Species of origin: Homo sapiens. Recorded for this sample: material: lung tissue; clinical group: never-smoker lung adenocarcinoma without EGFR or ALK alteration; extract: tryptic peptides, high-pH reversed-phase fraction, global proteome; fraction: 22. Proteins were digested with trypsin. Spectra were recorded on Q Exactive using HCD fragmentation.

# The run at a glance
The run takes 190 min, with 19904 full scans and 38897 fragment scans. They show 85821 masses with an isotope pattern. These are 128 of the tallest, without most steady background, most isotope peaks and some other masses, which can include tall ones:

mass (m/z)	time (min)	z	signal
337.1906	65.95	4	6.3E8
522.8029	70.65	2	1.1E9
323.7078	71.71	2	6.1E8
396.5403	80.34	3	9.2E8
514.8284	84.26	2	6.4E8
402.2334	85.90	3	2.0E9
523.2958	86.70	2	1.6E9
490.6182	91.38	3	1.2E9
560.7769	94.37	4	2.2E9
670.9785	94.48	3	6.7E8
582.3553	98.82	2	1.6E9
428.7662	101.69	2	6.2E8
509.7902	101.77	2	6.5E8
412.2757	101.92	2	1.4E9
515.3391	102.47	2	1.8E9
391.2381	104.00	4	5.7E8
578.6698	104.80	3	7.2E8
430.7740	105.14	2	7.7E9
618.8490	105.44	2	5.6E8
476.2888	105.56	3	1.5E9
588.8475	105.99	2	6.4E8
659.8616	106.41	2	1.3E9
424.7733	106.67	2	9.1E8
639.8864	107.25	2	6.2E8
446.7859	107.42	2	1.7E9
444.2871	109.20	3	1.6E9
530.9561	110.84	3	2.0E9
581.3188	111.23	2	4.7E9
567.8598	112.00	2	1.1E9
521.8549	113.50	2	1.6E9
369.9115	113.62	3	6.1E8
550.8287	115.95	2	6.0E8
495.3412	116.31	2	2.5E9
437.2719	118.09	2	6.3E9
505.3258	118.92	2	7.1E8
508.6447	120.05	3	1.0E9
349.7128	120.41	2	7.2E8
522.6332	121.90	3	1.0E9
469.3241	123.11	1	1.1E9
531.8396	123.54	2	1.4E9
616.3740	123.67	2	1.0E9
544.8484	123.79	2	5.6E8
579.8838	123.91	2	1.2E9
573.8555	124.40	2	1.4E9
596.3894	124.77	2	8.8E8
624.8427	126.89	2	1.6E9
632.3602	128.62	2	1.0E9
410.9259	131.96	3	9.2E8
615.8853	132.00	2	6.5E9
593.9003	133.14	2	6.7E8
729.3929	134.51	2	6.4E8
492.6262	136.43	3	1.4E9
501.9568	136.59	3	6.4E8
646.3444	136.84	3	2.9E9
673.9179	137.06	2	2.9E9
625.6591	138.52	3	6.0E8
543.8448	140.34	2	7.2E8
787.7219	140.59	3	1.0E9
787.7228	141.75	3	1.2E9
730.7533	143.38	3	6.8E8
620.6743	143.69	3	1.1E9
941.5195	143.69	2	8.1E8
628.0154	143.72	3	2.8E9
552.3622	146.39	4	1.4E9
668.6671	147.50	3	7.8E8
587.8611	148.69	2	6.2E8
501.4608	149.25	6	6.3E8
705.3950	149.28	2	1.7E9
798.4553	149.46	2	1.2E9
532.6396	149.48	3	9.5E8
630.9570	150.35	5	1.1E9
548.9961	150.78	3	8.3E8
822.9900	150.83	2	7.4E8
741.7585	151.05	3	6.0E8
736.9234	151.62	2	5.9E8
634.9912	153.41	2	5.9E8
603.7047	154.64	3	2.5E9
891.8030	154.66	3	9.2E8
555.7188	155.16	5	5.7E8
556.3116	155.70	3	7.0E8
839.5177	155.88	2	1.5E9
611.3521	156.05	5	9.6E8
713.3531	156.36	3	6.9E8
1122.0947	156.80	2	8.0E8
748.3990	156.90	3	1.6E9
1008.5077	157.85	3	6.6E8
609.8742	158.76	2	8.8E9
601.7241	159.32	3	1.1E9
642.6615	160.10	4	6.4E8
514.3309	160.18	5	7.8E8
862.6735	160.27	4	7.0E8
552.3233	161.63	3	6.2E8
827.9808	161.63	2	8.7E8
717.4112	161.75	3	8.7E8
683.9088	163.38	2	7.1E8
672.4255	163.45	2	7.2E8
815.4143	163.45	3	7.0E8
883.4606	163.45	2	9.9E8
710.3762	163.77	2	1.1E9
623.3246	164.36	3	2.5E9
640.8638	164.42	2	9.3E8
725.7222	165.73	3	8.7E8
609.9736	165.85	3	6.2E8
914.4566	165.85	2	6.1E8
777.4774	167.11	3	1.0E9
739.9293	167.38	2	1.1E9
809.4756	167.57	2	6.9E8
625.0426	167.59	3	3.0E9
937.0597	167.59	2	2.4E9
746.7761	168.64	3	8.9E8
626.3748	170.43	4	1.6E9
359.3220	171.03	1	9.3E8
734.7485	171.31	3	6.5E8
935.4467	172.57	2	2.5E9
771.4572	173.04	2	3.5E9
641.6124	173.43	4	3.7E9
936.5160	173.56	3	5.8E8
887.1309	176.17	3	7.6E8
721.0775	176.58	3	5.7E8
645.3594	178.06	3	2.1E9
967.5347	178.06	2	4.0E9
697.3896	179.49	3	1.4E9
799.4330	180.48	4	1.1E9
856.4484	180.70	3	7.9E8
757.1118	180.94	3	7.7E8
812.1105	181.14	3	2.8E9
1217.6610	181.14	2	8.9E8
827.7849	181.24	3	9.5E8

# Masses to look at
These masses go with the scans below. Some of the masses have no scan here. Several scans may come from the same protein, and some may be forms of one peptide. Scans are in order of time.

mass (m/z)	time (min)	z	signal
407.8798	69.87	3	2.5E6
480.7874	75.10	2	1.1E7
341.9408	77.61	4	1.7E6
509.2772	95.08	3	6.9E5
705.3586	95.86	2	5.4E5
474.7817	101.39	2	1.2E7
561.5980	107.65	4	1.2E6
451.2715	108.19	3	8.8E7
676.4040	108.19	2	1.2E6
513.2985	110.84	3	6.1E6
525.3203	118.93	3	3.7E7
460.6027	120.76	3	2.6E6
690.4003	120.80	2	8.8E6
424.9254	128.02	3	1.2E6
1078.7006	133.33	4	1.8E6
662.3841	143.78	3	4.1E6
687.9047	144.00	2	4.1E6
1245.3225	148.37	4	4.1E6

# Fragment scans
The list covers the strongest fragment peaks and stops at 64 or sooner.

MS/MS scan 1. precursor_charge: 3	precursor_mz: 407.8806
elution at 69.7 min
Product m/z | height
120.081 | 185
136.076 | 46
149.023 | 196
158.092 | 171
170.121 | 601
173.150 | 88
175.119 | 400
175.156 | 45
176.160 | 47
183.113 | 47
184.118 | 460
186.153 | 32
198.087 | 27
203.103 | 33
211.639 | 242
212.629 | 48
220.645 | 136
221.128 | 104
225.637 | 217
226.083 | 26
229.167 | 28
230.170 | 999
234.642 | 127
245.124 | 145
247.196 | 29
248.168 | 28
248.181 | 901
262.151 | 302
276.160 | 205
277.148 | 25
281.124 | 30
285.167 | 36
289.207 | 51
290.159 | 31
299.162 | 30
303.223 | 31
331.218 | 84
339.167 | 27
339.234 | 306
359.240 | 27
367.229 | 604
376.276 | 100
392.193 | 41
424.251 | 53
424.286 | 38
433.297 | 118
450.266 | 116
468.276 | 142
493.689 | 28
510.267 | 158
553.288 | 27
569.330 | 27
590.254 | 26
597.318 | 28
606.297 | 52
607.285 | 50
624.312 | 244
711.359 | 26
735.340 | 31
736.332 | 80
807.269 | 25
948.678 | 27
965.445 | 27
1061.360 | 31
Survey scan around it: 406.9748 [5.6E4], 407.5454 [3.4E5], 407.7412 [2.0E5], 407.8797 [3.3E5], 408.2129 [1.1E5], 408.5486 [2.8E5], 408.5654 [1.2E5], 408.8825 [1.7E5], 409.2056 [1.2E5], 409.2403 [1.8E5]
Assignments: y1 at 175.12 | y2 at 262.15 | y4 at 510.27 | y5 at 624.31 | b1 at 367.23 | b1^2 at 184.12 | b2 at 468.28 | b2^2 at 234.64 | b3 at 597.32 | b3^2 at 299.16 | b4 at 711.36 | y1-NH3 at 158.09 | y2-NH3 at 245.12 | y3-NH3 at 392.19 | y5-H2O at 606.30 | y5-NH3 at 607.29 | y6-H2O at 735.34 | y6-NH3 at 736.33 | b2-H2O at 450.27 | b2-H2O^2 at 225.64 | b3-H2O^2 at 290.16 | a1 at 339.23 | a3 at 569.33 | immonium F at 120.08 | intact tag at 230.17
Best candidate: (tmt)-HTENTFSR with an M+1 precursor
Certainty: more likely than not
Next best: (tmt)-HEEEHRR (less likely)

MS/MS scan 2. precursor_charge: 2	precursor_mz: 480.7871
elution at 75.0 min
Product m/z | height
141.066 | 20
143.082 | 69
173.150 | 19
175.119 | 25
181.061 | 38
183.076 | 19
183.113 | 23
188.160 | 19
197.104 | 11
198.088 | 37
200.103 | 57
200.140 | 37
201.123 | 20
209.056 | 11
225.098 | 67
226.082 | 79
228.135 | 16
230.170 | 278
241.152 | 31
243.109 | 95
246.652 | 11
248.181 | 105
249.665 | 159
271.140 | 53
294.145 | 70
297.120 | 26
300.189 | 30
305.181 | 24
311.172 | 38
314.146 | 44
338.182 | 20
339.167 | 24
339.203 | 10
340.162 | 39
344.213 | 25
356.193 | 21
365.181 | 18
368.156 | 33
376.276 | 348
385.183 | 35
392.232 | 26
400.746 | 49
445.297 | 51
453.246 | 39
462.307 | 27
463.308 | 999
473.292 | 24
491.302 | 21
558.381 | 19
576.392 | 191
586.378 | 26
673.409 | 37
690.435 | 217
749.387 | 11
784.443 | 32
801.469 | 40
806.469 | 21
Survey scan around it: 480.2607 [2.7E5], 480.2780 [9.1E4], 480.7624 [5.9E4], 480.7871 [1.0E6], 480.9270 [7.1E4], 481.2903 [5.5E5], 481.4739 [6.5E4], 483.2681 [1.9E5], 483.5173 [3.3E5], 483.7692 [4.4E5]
Assignments: y1 at 376.28 | y2 at 463.31 | y3 at 576.39 | y4 at 690.44 | b2 at 143.08 | b3 at 271.14 | b4 at 385.18 | y2-H2O at 445.30 | y3-H2O at 558.38 | y4-NH3 at 673.41 | y5-NH3 at 801.47 | y5-H2O^2 at 400.75 | b4-NH3 at 368.16 | internal IS-H2O at 183.11 | internal AQ at 200.10 | internal NI-CO at 200.14 | internal IS at 201.12 | internal NI at 228.14 | internal QN at 243.11 | internal AQN at 314.15 | internal QNI at 356.19 | intact tag at 230.17
Best candidate: AAQNISK(tmt)
Certainty: almost certain

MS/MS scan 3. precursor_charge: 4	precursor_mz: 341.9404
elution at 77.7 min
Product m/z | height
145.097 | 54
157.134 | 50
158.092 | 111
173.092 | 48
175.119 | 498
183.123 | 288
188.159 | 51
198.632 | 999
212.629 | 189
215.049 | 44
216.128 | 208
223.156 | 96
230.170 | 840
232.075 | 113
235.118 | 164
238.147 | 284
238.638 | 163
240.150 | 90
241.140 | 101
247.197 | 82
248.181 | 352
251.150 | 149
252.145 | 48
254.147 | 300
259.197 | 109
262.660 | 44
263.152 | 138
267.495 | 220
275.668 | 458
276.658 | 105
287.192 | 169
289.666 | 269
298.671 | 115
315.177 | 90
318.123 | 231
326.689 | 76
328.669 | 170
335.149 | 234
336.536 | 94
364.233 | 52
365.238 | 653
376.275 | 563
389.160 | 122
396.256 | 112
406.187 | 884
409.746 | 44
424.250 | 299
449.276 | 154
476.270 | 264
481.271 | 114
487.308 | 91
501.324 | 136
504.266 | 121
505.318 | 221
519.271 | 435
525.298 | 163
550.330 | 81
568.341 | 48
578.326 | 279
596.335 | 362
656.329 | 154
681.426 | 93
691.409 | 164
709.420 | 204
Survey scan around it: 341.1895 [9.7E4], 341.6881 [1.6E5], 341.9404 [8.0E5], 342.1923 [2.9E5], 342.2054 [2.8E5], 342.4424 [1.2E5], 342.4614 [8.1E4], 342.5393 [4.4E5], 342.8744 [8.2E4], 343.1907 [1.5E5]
Assignments: y1 at 175.12 | y2 at 335.15 | y3 at 406.19 | y4 at 519.27 | y5 at 656.33 | y5^2 at 328.67 | b1 at 287.19 | b2 at 424.25 | b2^2 at 212.63 | b3 at 525.30 | b3^2 at 263.15 | b4 at 596.34 | b4^2 at 298.67 | b5 at 709.42 | y1-NH3 at 158.09 | y2-NH3 at 318.12 | y3-NH3 at 389.16 | b3-H2O^2 at 254.15 | b4-H2O at 578.33 | b4-H2O^2 at 289.67 | b5-H2O at 691.41 | a1 at 259.20 | a2 at 396.26 | a4 at 568.34 | a5 at 681.43 | internal TA-CO at 145.10 | internal TA at 173.09 | internal LH-CO at 223.16 | internal AC(cam) at 232.08 | internal LH at 251.15 | internal LHL at 364.23 | intact tag at 230.17
Best candidate: (tmt)-GHTALHLAC(cam)R
Certainty: almost certain

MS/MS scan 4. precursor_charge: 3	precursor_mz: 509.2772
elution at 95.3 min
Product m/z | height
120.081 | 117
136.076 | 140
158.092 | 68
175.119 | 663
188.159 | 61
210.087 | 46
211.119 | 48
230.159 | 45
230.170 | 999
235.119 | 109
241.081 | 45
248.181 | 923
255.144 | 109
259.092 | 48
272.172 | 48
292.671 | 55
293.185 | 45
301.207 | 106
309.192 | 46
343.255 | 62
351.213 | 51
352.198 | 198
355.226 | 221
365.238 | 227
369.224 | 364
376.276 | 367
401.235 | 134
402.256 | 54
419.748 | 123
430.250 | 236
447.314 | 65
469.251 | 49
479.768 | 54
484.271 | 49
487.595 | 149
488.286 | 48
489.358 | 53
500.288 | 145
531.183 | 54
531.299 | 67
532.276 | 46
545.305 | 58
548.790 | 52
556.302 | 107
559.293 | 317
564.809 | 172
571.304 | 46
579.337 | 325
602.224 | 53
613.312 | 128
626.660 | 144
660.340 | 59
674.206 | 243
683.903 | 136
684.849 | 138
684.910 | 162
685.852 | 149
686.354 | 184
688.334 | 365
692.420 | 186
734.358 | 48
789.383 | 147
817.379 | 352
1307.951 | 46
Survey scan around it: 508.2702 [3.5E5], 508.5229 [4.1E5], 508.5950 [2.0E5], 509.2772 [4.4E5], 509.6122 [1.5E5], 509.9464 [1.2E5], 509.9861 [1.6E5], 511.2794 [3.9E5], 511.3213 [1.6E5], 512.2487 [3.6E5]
Assignments: y1 at 175.12 | y2 at 272.17 | y3 at 369.22 | y6^2 at 355.23 | y7^2 at 419.75 | y8^2 at 484.27 | y9^2 at 548.79 | y10^2 at 613.31 | b1 at 301.21 | b2 at 430.25 | b3 at 559.29 | b4 at 688.33 | b5 at 817.38 | y1-NH3 at 158.09 | y2-NH3 at 255.14 | y3-H2O at 351.21 | y3-NH3 at 352.20 | y5-NH3 at 579.34 | y6-NH3 at 692.42 | a2 at 402.26 | a3 at 531.30 | a4 at 660.34 | a5 at 789.38 | intact tag at 230.17
Best candidate: (tmt)-AEEEELARPPR
Certainty: almost certain

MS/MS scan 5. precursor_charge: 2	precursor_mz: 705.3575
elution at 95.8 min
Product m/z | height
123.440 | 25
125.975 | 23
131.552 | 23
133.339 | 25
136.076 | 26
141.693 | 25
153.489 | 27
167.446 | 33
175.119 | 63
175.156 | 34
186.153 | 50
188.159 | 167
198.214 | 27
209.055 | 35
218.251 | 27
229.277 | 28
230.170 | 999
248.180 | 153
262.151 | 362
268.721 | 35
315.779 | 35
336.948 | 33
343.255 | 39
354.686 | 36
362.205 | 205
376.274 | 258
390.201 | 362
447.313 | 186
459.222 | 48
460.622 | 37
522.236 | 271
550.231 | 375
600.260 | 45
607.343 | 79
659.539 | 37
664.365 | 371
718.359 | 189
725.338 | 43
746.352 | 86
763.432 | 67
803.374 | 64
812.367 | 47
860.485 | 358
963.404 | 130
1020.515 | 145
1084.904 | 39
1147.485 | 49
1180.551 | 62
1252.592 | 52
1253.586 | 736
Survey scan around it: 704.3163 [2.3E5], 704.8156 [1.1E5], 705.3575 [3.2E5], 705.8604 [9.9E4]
Assignments: y1 at 376.27 | y2 at 447.31 | y3 at 607.34 | y4 at 664.37 | y5 at 763.43 | y6 at 860.49 | y7 at 1020.52 | b1 at 390.20 | b2 at 550.23 | b4 at 746.35 | b5 at 803.37 | b6 at 963.40 | a1 at 362.21 | a2 at 522.24 | a4 at 718.36 | intact tag at 230.17
Best candidate: (tmt)-C(cam)C(cam)PVGC(cam)AK(tmt)
Certainty: almost certain

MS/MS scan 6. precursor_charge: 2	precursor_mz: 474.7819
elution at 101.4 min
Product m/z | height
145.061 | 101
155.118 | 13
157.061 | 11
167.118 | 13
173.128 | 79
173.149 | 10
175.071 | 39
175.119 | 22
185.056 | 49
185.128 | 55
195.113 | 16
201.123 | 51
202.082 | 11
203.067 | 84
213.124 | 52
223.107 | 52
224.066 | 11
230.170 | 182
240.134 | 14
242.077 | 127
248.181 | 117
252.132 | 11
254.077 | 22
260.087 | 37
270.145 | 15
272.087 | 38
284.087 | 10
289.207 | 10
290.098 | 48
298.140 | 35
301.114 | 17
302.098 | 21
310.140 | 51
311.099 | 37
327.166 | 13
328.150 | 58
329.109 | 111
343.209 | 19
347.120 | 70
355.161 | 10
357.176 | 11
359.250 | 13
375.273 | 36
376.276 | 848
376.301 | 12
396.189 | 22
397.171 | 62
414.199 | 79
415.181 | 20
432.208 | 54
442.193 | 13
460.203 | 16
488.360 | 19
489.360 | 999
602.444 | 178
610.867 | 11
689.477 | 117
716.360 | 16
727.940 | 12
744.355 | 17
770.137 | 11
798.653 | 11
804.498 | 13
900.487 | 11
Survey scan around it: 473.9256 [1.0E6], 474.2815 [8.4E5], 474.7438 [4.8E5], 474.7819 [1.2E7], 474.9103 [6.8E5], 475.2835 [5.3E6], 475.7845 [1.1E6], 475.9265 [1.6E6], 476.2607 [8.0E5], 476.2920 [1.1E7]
Assignments: y1 at 376.28 | y2 at 489.36 | y3 at 602.44 | y4 at 689.48 | y5 at 804.50 | b2 at 145.06 | b3 at 260.09 | b4 at 347.12 | b5 at 460.20 | y1-NH3 at 359.25 | b3-H2O at 242.08 | b4-H2O at 329.11 | b5-H2O at 442.19 | a5 at 432.21 | internal SL-CO at 173.13 | internal SD-CO at 175.07 | internal SD-H2O at 185.06 | internal SL at 201.12 | internal SD at 203.07 | internal SDS-H2O at 272.09 | internal SDS at 290.10 | intact tag at 230.17
Best candidate: GSDSLIK(tmt)
Certainty: highly likely

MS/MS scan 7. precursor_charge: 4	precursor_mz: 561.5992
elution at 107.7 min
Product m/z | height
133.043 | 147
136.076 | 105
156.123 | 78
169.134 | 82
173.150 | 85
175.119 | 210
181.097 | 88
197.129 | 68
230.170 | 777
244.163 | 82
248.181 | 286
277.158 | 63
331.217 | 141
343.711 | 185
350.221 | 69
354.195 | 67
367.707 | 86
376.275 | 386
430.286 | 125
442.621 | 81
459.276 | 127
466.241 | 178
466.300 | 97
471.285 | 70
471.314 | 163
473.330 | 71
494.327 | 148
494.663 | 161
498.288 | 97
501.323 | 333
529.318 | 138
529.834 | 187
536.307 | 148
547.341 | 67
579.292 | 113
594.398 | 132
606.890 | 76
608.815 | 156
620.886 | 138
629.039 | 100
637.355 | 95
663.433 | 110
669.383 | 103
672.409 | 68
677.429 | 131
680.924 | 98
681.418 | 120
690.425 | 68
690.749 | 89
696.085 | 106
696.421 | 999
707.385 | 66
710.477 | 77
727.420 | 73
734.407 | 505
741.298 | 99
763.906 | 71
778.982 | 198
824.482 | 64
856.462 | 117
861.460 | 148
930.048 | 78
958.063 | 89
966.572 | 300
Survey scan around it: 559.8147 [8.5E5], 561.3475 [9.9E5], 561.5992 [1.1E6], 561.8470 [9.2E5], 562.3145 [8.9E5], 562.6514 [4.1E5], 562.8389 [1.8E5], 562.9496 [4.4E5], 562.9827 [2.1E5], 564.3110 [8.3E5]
Assignments: y1 at 376.28 | y2 at 536.31 | y3 at 637.36 | y4 at 734.41 | y4^2 at 367.71 | y8^2 at 680.92 | y10^2 at 778.98 | b1 at 331.22 | b2 at 459.28 | b4^2 at 343.71 | y8-NH3^2 at 672.41 | b4-NH3 at 669.38 | internal PVGVK(tmt) at 710.48 | immonium C(cam) at 133.04 | intact tag at 230.17
Best candidate: (tmt)-TQARPVGVK(tmt)IPTC(cam)K(tmt) with an M+1 precursor
Certainty: almost certain

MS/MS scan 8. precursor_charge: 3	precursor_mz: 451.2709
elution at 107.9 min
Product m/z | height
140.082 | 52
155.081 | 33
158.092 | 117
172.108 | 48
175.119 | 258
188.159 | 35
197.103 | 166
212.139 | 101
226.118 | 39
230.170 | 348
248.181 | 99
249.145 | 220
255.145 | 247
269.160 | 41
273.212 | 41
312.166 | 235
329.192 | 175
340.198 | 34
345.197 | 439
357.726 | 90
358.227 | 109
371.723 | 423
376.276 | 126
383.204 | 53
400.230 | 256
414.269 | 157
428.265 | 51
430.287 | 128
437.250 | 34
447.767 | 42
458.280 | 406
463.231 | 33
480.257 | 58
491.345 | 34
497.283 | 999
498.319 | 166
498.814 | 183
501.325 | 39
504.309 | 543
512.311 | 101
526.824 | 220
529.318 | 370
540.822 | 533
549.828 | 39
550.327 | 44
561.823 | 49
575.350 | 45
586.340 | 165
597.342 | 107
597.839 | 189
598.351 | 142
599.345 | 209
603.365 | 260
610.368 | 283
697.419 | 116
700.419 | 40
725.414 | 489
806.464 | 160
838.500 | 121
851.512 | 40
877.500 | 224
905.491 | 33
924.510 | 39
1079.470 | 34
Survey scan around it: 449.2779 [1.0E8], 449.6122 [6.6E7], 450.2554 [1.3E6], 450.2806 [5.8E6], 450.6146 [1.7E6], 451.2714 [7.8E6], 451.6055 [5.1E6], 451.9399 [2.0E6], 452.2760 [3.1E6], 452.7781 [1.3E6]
Assignments: y1 at 175.12 | y3 at 329.19 | y4 at 400.23 | y5 at 497.28 | y5^2 at 249.15 | y6 at 610.37 | y9^2 at 447.77 | y10^2 at 504.31 | b1 at 345.20 | b2 at 458.28 | b3 at 529.32 | b4 at 586.34 | b5^2 at 371.72 | b6^2 at 428.27 | b8^2 at 512.31 | b9^2 at 540.82 | y1-NH3 at 158.09 | y2-NH3 at 255.15 | y3-NH3 at 312.17 | y4-NH3 at 383.20 | y5-NH3 at 480.26 | y8-NH3 at 806.46 | y9-NH3 at 877.50 | b5-NH3 at 725.41 | b6-NH3 at 838.50 | a2 at 430.29 | a3 at 501.33 | internal GP at 155.08 | internal PAG at 226.12 | intact tag at 230.17
Best candidate: (tmt)-DLAGRLPAGPR
Certainty: almost certain

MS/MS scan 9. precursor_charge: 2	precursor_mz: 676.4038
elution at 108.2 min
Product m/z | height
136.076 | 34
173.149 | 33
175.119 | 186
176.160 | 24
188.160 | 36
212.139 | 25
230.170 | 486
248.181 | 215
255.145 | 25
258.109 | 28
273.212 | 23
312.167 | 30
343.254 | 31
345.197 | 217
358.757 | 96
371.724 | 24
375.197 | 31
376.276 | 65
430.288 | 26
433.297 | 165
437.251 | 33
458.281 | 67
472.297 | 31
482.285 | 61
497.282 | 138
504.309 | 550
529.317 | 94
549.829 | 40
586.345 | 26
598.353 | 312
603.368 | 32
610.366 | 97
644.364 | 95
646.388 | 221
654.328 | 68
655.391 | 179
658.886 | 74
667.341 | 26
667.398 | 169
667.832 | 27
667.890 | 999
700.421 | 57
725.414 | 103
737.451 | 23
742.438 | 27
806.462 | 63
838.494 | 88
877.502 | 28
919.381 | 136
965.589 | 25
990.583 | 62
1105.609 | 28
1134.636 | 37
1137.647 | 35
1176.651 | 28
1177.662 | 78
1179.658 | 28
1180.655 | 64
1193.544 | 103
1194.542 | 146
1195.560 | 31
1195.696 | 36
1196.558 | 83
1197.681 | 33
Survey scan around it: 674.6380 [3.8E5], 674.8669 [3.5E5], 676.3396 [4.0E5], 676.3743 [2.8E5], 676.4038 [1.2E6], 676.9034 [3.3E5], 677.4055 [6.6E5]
The same neutral mass as scan 8, at another charge and at about the same time. Recurring here: scan 8's b2, b3, b4, b5^2, y1, y5, y6 and y10^2.
Assignments: y1 at 175.12 | y5 at 497.28 | y6 at 610.37 | y10^2 at 504.31 | b1 at 345.20 | b2 at 458.28 | b3 at 529.32 | b4 at 586.35 | b5 at 742.44 | b5^2 at 371.72 | y2-NH3 at 255.15 | y3-NH3 at 312.17 | y8-NH3 at 806.46 | y9-NH3 at 877.50 | y10-NH3 at 990.58 | b5-NH3 at 725.41 | b6-NH3 at 838.49 | a2 at 430.29 | p-H2O^2 at 667.40 | p-NH3^2 at 667.89 | intact tag at 230.17
Best candidate: (tmt)-DLAGRLPAGPR
Certainty: almost certain

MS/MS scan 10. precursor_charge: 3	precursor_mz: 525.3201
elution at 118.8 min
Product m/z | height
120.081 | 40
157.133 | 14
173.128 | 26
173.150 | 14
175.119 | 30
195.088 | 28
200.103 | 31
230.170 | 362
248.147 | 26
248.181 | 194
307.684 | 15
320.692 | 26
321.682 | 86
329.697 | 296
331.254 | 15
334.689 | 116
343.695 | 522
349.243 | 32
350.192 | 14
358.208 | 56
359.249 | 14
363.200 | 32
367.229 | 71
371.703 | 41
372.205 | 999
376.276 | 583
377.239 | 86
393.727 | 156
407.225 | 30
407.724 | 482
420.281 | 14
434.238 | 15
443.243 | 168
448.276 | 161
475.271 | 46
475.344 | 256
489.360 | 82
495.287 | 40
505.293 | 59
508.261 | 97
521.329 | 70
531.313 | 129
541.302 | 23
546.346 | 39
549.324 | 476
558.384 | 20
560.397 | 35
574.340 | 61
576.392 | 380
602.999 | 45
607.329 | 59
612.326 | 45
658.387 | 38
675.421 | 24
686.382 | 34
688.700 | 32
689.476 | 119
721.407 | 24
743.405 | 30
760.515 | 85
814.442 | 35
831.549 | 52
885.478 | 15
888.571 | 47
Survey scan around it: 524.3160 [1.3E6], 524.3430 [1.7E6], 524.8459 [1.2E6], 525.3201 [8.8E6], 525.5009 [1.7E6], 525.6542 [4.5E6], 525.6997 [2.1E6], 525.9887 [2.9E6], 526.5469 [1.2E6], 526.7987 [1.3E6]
Assignments: y1 at 376.28 | y2 at 475.34 | y3 at 576.39 | y4 at 689.48 | y5 at 760.52 | y6 at 831.55 | y7 at 888.57 | b1 at 377.24 | b2 at 448.28 | b3 at 549.32 | b4 at 686.38 | b4^2 at 343.70 | b5 at 743.41 | b5^2 at 372.21 | b6 at 814.44 | b6^2 at 407.72 | b7 at 885.48 | b7^2 at 443.24 | y1-NH3 at 359.25 | y3-H2O at 558.38 | b3-H2O at 531.31 | b4-H2O^2 at 334.69 | b5-H2O^2 at 363.20 | b7-H2O^2 at 434.24 | b9-H2O^2 at 541.30 | a1 at 349.24 | a2 at 420.28 | a3 at 521.33 | a4 at 658.39 | internal HG at 195.09 | internal GAA at 200.10 | immonium F at 120.08 | intact tag at 230.17
Best candidate: (tmt)-FATHGAALTVK(tmt)
Certainty: almost certain

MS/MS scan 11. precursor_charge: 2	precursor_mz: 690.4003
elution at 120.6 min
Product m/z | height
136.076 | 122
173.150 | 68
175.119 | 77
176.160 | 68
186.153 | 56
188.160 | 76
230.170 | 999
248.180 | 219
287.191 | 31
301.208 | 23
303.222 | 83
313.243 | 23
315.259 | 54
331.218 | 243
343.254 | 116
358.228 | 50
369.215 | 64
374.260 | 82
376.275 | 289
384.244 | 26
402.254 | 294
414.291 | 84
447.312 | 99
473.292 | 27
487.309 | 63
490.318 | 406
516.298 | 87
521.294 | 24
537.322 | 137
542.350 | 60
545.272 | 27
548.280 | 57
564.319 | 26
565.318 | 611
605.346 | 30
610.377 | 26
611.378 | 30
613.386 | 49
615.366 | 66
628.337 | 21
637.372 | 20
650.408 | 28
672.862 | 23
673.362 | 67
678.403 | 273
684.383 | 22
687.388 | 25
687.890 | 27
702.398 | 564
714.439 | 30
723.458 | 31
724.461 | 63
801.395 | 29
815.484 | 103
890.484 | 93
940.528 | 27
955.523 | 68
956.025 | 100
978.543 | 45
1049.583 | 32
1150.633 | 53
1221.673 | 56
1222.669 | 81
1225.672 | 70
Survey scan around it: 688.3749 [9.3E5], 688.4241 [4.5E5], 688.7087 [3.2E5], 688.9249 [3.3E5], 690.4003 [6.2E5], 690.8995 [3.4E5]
Assignments: y1 at 376.28 | y2 at 490.32 | y3 at 605.35 | y4 at 702.40 | y5 at 815.48 | y6 at 978.54 | y7 at 1049.58 | b1 at 331.22 | b2 at 402.25 | b3 at 565.32 | b4 at 678.40 | b6 at 890.48 | y2-NH3 at 473.29 | y4-H2O at 684.38 | b2-H2O at 384.24 | a1 at 303.22 | a2 at 374.26 | a3 at 537.32 | a4 at 650.41 | immonium Y at 136.08 | intact tag at 230.17
Best candidate: (tmt)-TAYLPDNK(tmt)
Certainty: almost certain

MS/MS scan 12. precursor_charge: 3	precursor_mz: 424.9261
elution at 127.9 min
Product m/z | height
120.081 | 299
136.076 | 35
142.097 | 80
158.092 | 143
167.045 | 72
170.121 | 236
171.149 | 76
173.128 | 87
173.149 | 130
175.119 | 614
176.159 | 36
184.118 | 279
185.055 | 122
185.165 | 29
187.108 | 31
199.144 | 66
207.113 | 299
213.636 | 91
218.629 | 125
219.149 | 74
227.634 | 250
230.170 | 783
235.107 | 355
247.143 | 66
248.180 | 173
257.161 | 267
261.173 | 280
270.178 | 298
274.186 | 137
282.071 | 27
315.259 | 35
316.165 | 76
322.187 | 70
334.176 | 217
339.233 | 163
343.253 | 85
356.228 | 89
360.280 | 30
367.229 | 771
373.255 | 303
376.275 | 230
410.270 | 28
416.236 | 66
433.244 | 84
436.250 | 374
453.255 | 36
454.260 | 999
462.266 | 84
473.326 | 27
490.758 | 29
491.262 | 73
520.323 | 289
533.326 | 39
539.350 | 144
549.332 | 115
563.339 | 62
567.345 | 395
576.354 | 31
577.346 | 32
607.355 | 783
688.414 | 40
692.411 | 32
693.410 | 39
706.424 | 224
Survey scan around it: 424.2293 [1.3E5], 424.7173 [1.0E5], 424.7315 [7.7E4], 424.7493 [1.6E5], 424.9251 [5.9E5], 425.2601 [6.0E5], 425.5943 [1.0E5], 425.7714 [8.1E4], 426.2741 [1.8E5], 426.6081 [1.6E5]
Assignments: y1 at 175.12 | y2 at 274.19 | y3 at 373.26 | y4 at 520.32 | y5 at 607.36 | y6 at 706.42 | b1 at 367.23 | b1^2 at 184.12 | b2 at 454.26 | b2^2 at 227.63 | b3 at 567.35 | y1-NH3 at 158.09 | y2-NH3 at 257.16 | y3-NH3 at 356.23 | y6-H2O at 688.41 | b2-H2O at 436.25 | b2-H2O^2 at 218.63 | b3-H2O at 549.33 | a1 at 339.23 | a3 at 539.35 | internal VV-CO at 171.15 | internal VS at 187.11 | internal VV at 199.14 | internal SF-CO at 207.11 | internal FV-CO at 219.15 | internal SF at 235.11 | internal FV at 247.14 | internal VSF-H2O at 316.17 | internal VSF at 334.18 | internal VSFV at 433.24 | immonium F at 120.08 | intact tag at 230.17
Best candidate: (tmt)-HSLVSFVVR
Certainty: almost certain

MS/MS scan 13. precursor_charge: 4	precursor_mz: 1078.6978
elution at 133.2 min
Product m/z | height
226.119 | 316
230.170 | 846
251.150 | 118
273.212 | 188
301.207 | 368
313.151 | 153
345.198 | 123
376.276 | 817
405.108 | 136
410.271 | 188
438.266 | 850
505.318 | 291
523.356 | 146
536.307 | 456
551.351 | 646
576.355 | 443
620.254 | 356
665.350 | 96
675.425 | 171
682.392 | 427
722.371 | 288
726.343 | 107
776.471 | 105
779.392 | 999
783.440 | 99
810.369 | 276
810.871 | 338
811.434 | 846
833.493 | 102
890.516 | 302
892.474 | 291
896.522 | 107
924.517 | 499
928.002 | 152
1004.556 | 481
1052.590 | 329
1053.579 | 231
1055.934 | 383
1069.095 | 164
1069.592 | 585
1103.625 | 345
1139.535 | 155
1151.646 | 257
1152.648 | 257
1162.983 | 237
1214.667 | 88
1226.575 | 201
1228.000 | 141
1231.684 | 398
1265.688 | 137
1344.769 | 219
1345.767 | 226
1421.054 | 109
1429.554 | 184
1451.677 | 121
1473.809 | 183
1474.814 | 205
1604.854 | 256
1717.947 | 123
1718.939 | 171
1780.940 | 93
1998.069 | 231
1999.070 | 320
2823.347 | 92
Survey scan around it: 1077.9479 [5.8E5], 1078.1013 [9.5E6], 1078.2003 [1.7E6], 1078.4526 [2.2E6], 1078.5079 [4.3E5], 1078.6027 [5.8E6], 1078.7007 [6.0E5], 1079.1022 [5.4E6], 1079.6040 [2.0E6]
Assignments: y1 at 376.28 | y2 at 536.31 | y3 at 665.35 | y4 at 722.37 | y5 at 779.39 | y6 at 892.47 | y8 at 1139.54 | y9 at 1226.58 | y11 at 1451.68 | y11^2 at 726.34 | b1 at 345.20 | b3 at 620.25 | b13^2 at 810.37 | b17^2 at 1055.93 | b19^2 at 1162.98 | b23^2 at 1429.55 | b23-NH3^2 at 1421.05 | internal PQS at 313.15 | internal C(cam)ED at 405.11 | intact tag at 230.17 | b13^2 13C at 810.87
Best candidate: (tmt)-DC(cam)DGGYRPSPLGDSC(cam)EDVDEC(cam)EDPQSSC(cam)LGGEC(cam)K(tmt) with an M+3 precursor
Certainty: highly likely

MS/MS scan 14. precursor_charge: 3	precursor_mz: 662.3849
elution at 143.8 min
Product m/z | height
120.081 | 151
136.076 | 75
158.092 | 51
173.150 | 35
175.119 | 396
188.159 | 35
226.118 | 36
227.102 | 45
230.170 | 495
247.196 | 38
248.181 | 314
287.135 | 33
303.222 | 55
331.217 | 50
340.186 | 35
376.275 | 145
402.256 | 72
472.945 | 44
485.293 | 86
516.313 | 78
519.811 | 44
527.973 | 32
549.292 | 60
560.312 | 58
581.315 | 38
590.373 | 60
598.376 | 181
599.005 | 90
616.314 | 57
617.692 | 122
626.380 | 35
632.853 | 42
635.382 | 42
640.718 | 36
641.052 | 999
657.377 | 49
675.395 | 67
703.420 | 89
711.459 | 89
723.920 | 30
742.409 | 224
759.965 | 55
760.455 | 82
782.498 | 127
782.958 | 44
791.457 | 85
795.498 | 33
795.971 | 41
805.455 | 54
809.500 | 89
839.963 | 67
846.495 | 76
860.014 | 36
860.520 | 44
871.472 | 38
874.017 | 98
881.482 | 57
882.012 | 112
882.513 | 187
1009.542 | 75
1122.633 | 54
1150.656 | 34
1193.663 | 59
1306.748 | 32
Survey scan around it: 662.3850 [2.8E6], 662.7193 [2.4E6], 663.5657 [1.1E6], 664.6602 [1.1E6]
Assignments: y1 at 175.12 | y4 at 516.31 | y6 at 742.41 | b1 at 331.22 | b2 at 402.26 | b3 at 549.29 | b6 at 846.50 | y1-NH3 at 158.09 | y2-NH3 at 287.14 | y7-NH3 at 881.48 | y8-NH3 at 1009.54 | y9-NH3 at 1122.63 | y10-NH3 at 1193.66 | y11-NH3 at 1306.75 | b3-CH4SO at 485.29 | b4-CH4SO at 598.38 | b5-CH4SO at 711.46 | b6-CH4SO at 782.50 | b12-H2O^2 at 782.96 | a1 at 303.22 | p-CH4SO^3 at 641.05 | internal PEL at 340.19 | intact tag at 230.17
Best candidate: (tmt)-TAM(ox)LLALQRPELVER
Certainty: almost certain

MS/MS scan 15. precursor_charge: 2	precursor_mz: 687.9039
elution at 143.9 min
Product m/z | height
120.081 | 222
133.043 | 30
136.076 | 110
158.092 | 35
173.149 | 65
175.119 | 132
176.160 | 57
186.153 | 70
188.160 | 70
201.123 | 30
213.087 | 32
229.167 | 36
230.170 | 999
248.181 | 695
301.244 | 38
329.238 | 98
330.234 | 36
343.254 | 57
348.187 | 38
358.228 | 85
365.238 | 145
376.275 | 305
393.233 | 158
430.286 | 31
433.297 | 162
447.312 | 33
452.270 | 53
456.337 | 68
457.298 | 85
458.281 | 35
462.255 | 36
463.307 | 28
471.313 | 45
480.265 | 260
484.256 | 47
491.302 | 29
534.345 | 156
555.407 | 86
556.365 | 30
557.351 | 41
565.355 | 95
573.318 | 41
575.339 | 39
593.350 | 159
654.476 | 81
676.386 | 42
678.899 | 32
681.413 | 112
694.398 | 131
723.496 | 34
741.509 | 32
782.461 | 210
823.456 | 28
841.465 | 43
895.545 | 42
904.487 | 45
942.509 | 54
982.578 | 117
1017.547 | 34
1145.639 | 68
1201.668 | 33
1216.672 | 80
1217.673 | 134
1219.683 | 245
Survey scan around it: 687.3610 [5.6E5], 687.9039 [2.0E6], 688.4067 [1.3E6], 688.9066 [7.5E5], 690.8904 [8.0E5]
Assignments: y1 at 376.28 | y2 at 433.30 | y3 at 534.35 | y4 at 681.41 | y5 at 782.46 | y6 at 895.55 | y7 at 982.58 | b1 at 393.23 | b2 at 480.27 | b3 at 593.35 | b4 at 694.40 | b5 at 841.47 | b6 at 942.51 | b2-H2O at 462.26 | b3-H2O at 575.34 | b4-H2O at 676.39 | b5-H2O at 823.46 | a1 at 365.24 | a2 at 452.27 | a3 at 565.36 | p-H2O^2 at 678.90 | internal SI at 201.12 | immonium F at 120.08 | immonium Y at 136.08 | intact tag at 230.17
Best candidate: (tmt)-YSITFTGK(tmt)
Certainty: almost certain

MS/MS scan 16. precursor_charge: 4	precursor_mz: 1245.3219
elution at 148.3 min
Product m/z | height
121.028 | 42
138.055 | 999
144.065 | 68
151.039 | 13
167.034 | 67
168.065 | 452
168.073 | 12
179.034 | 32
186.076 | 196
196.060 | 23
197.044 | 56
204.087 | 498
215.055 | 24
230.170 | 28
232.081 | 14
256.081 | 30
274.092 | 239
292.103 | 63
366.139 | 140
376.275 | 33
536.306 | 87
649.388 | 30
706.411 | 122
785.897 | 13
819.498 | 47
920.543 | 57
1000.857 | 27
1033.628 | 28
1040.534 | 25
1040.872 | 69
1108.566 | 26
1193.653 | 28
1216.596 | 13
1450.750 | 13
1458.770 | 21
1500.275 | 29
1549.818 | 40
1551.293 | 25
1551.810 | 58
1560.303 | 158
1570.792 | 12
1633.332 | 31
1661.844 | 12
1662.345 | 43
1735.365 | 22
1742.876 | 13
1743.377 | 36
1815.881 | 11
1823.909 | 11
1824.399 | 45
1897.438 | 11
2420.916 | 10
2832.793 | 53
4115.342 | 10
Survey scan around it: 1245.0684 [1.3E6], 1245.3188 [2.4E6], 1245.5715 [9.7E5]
Assignments: nothing assigned
Best candidate: none found

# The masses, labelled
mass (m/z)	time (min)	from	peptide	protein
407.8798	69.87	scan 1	(tmt)-HTENTFSR with an M+1 precursor (uncertain)	-
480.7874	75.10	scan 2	AAQNISK(tmt)	PHB2
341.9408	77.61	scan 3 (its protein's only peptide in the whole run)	(tmt)-GHTALHLAC(cam)R	NFKBIB (rests on one peptide)
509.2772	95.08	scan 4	(tmt)-AEEEELARPPR	LTBP2
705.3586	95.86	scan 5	(tmt)-C(cam)C(cam)PVGC(cam)AK(tmt)	MT2A (or a close relative)
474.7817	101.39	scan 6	GSDSLIK(tmt)	PHB2 (or a close relative)
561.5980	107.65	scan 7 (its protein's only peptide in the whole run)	(tmt)-TQARPVGVK(tmt)IPTC(cam)K(tmt) with an M+1 precursor	AHSA1 (rests on one peptide)
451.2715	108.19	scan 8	(tmt)-DLAGRLPAGPR	PHB2
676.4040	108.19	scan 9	(tmt)-DLAGRLPAGPR	PHB2
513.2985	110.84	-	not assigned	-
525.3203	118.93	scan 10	(tmt)-FATHGAALTVK(tmt)	PSPC1
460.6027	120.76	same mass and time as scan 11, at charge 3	(tmt)-TAYLPDNK(tmt)	DTX3L
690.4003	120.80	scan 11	(tmt)-TAYLPDNK(tmt)	DTX3L
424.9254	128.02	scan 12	(tmt)-HSLVSFVVR	SPON2
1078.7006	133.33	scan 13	(tmt)-DC(cam)DGGYRPSPLGDSC(cam)EDVDEC(cam)EDPQSSC(cam)LGGEC(cam)K(tmt) with an M+3 precursor	LTBP2
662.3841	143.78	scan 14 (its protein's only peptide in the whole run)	(tmt)-TAM(ox)LLALQRPELVER	ABHD11 (rests on one peptide)
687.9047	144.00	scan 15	(tmt)-YSITFTGK(tmt)	SPON2
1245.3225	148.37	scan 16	not assigned	-

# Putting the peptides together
- Scans 2, 6, 8 and 9: 3 peptides of Prohibitin-2 (PHB2, Q99623). These scans cover residues 7-17, 256-262 and 290-296 of its 299 residues. 1 of the peptides could also come from a close relative.
- Scans 4 and 13: 2 peptides of Latent-transforming growth factor beta-binding protein 2 (LTBP2, Q14767). These scans cover residues 744-754 and 1119-1152 of its 1821 residues.
- Scans 12 and 15: 2 peptides of Spondin-2 (SPON2, Q9BUD6). These scans cover residues 43-50 and 146-154 of its 331 residues.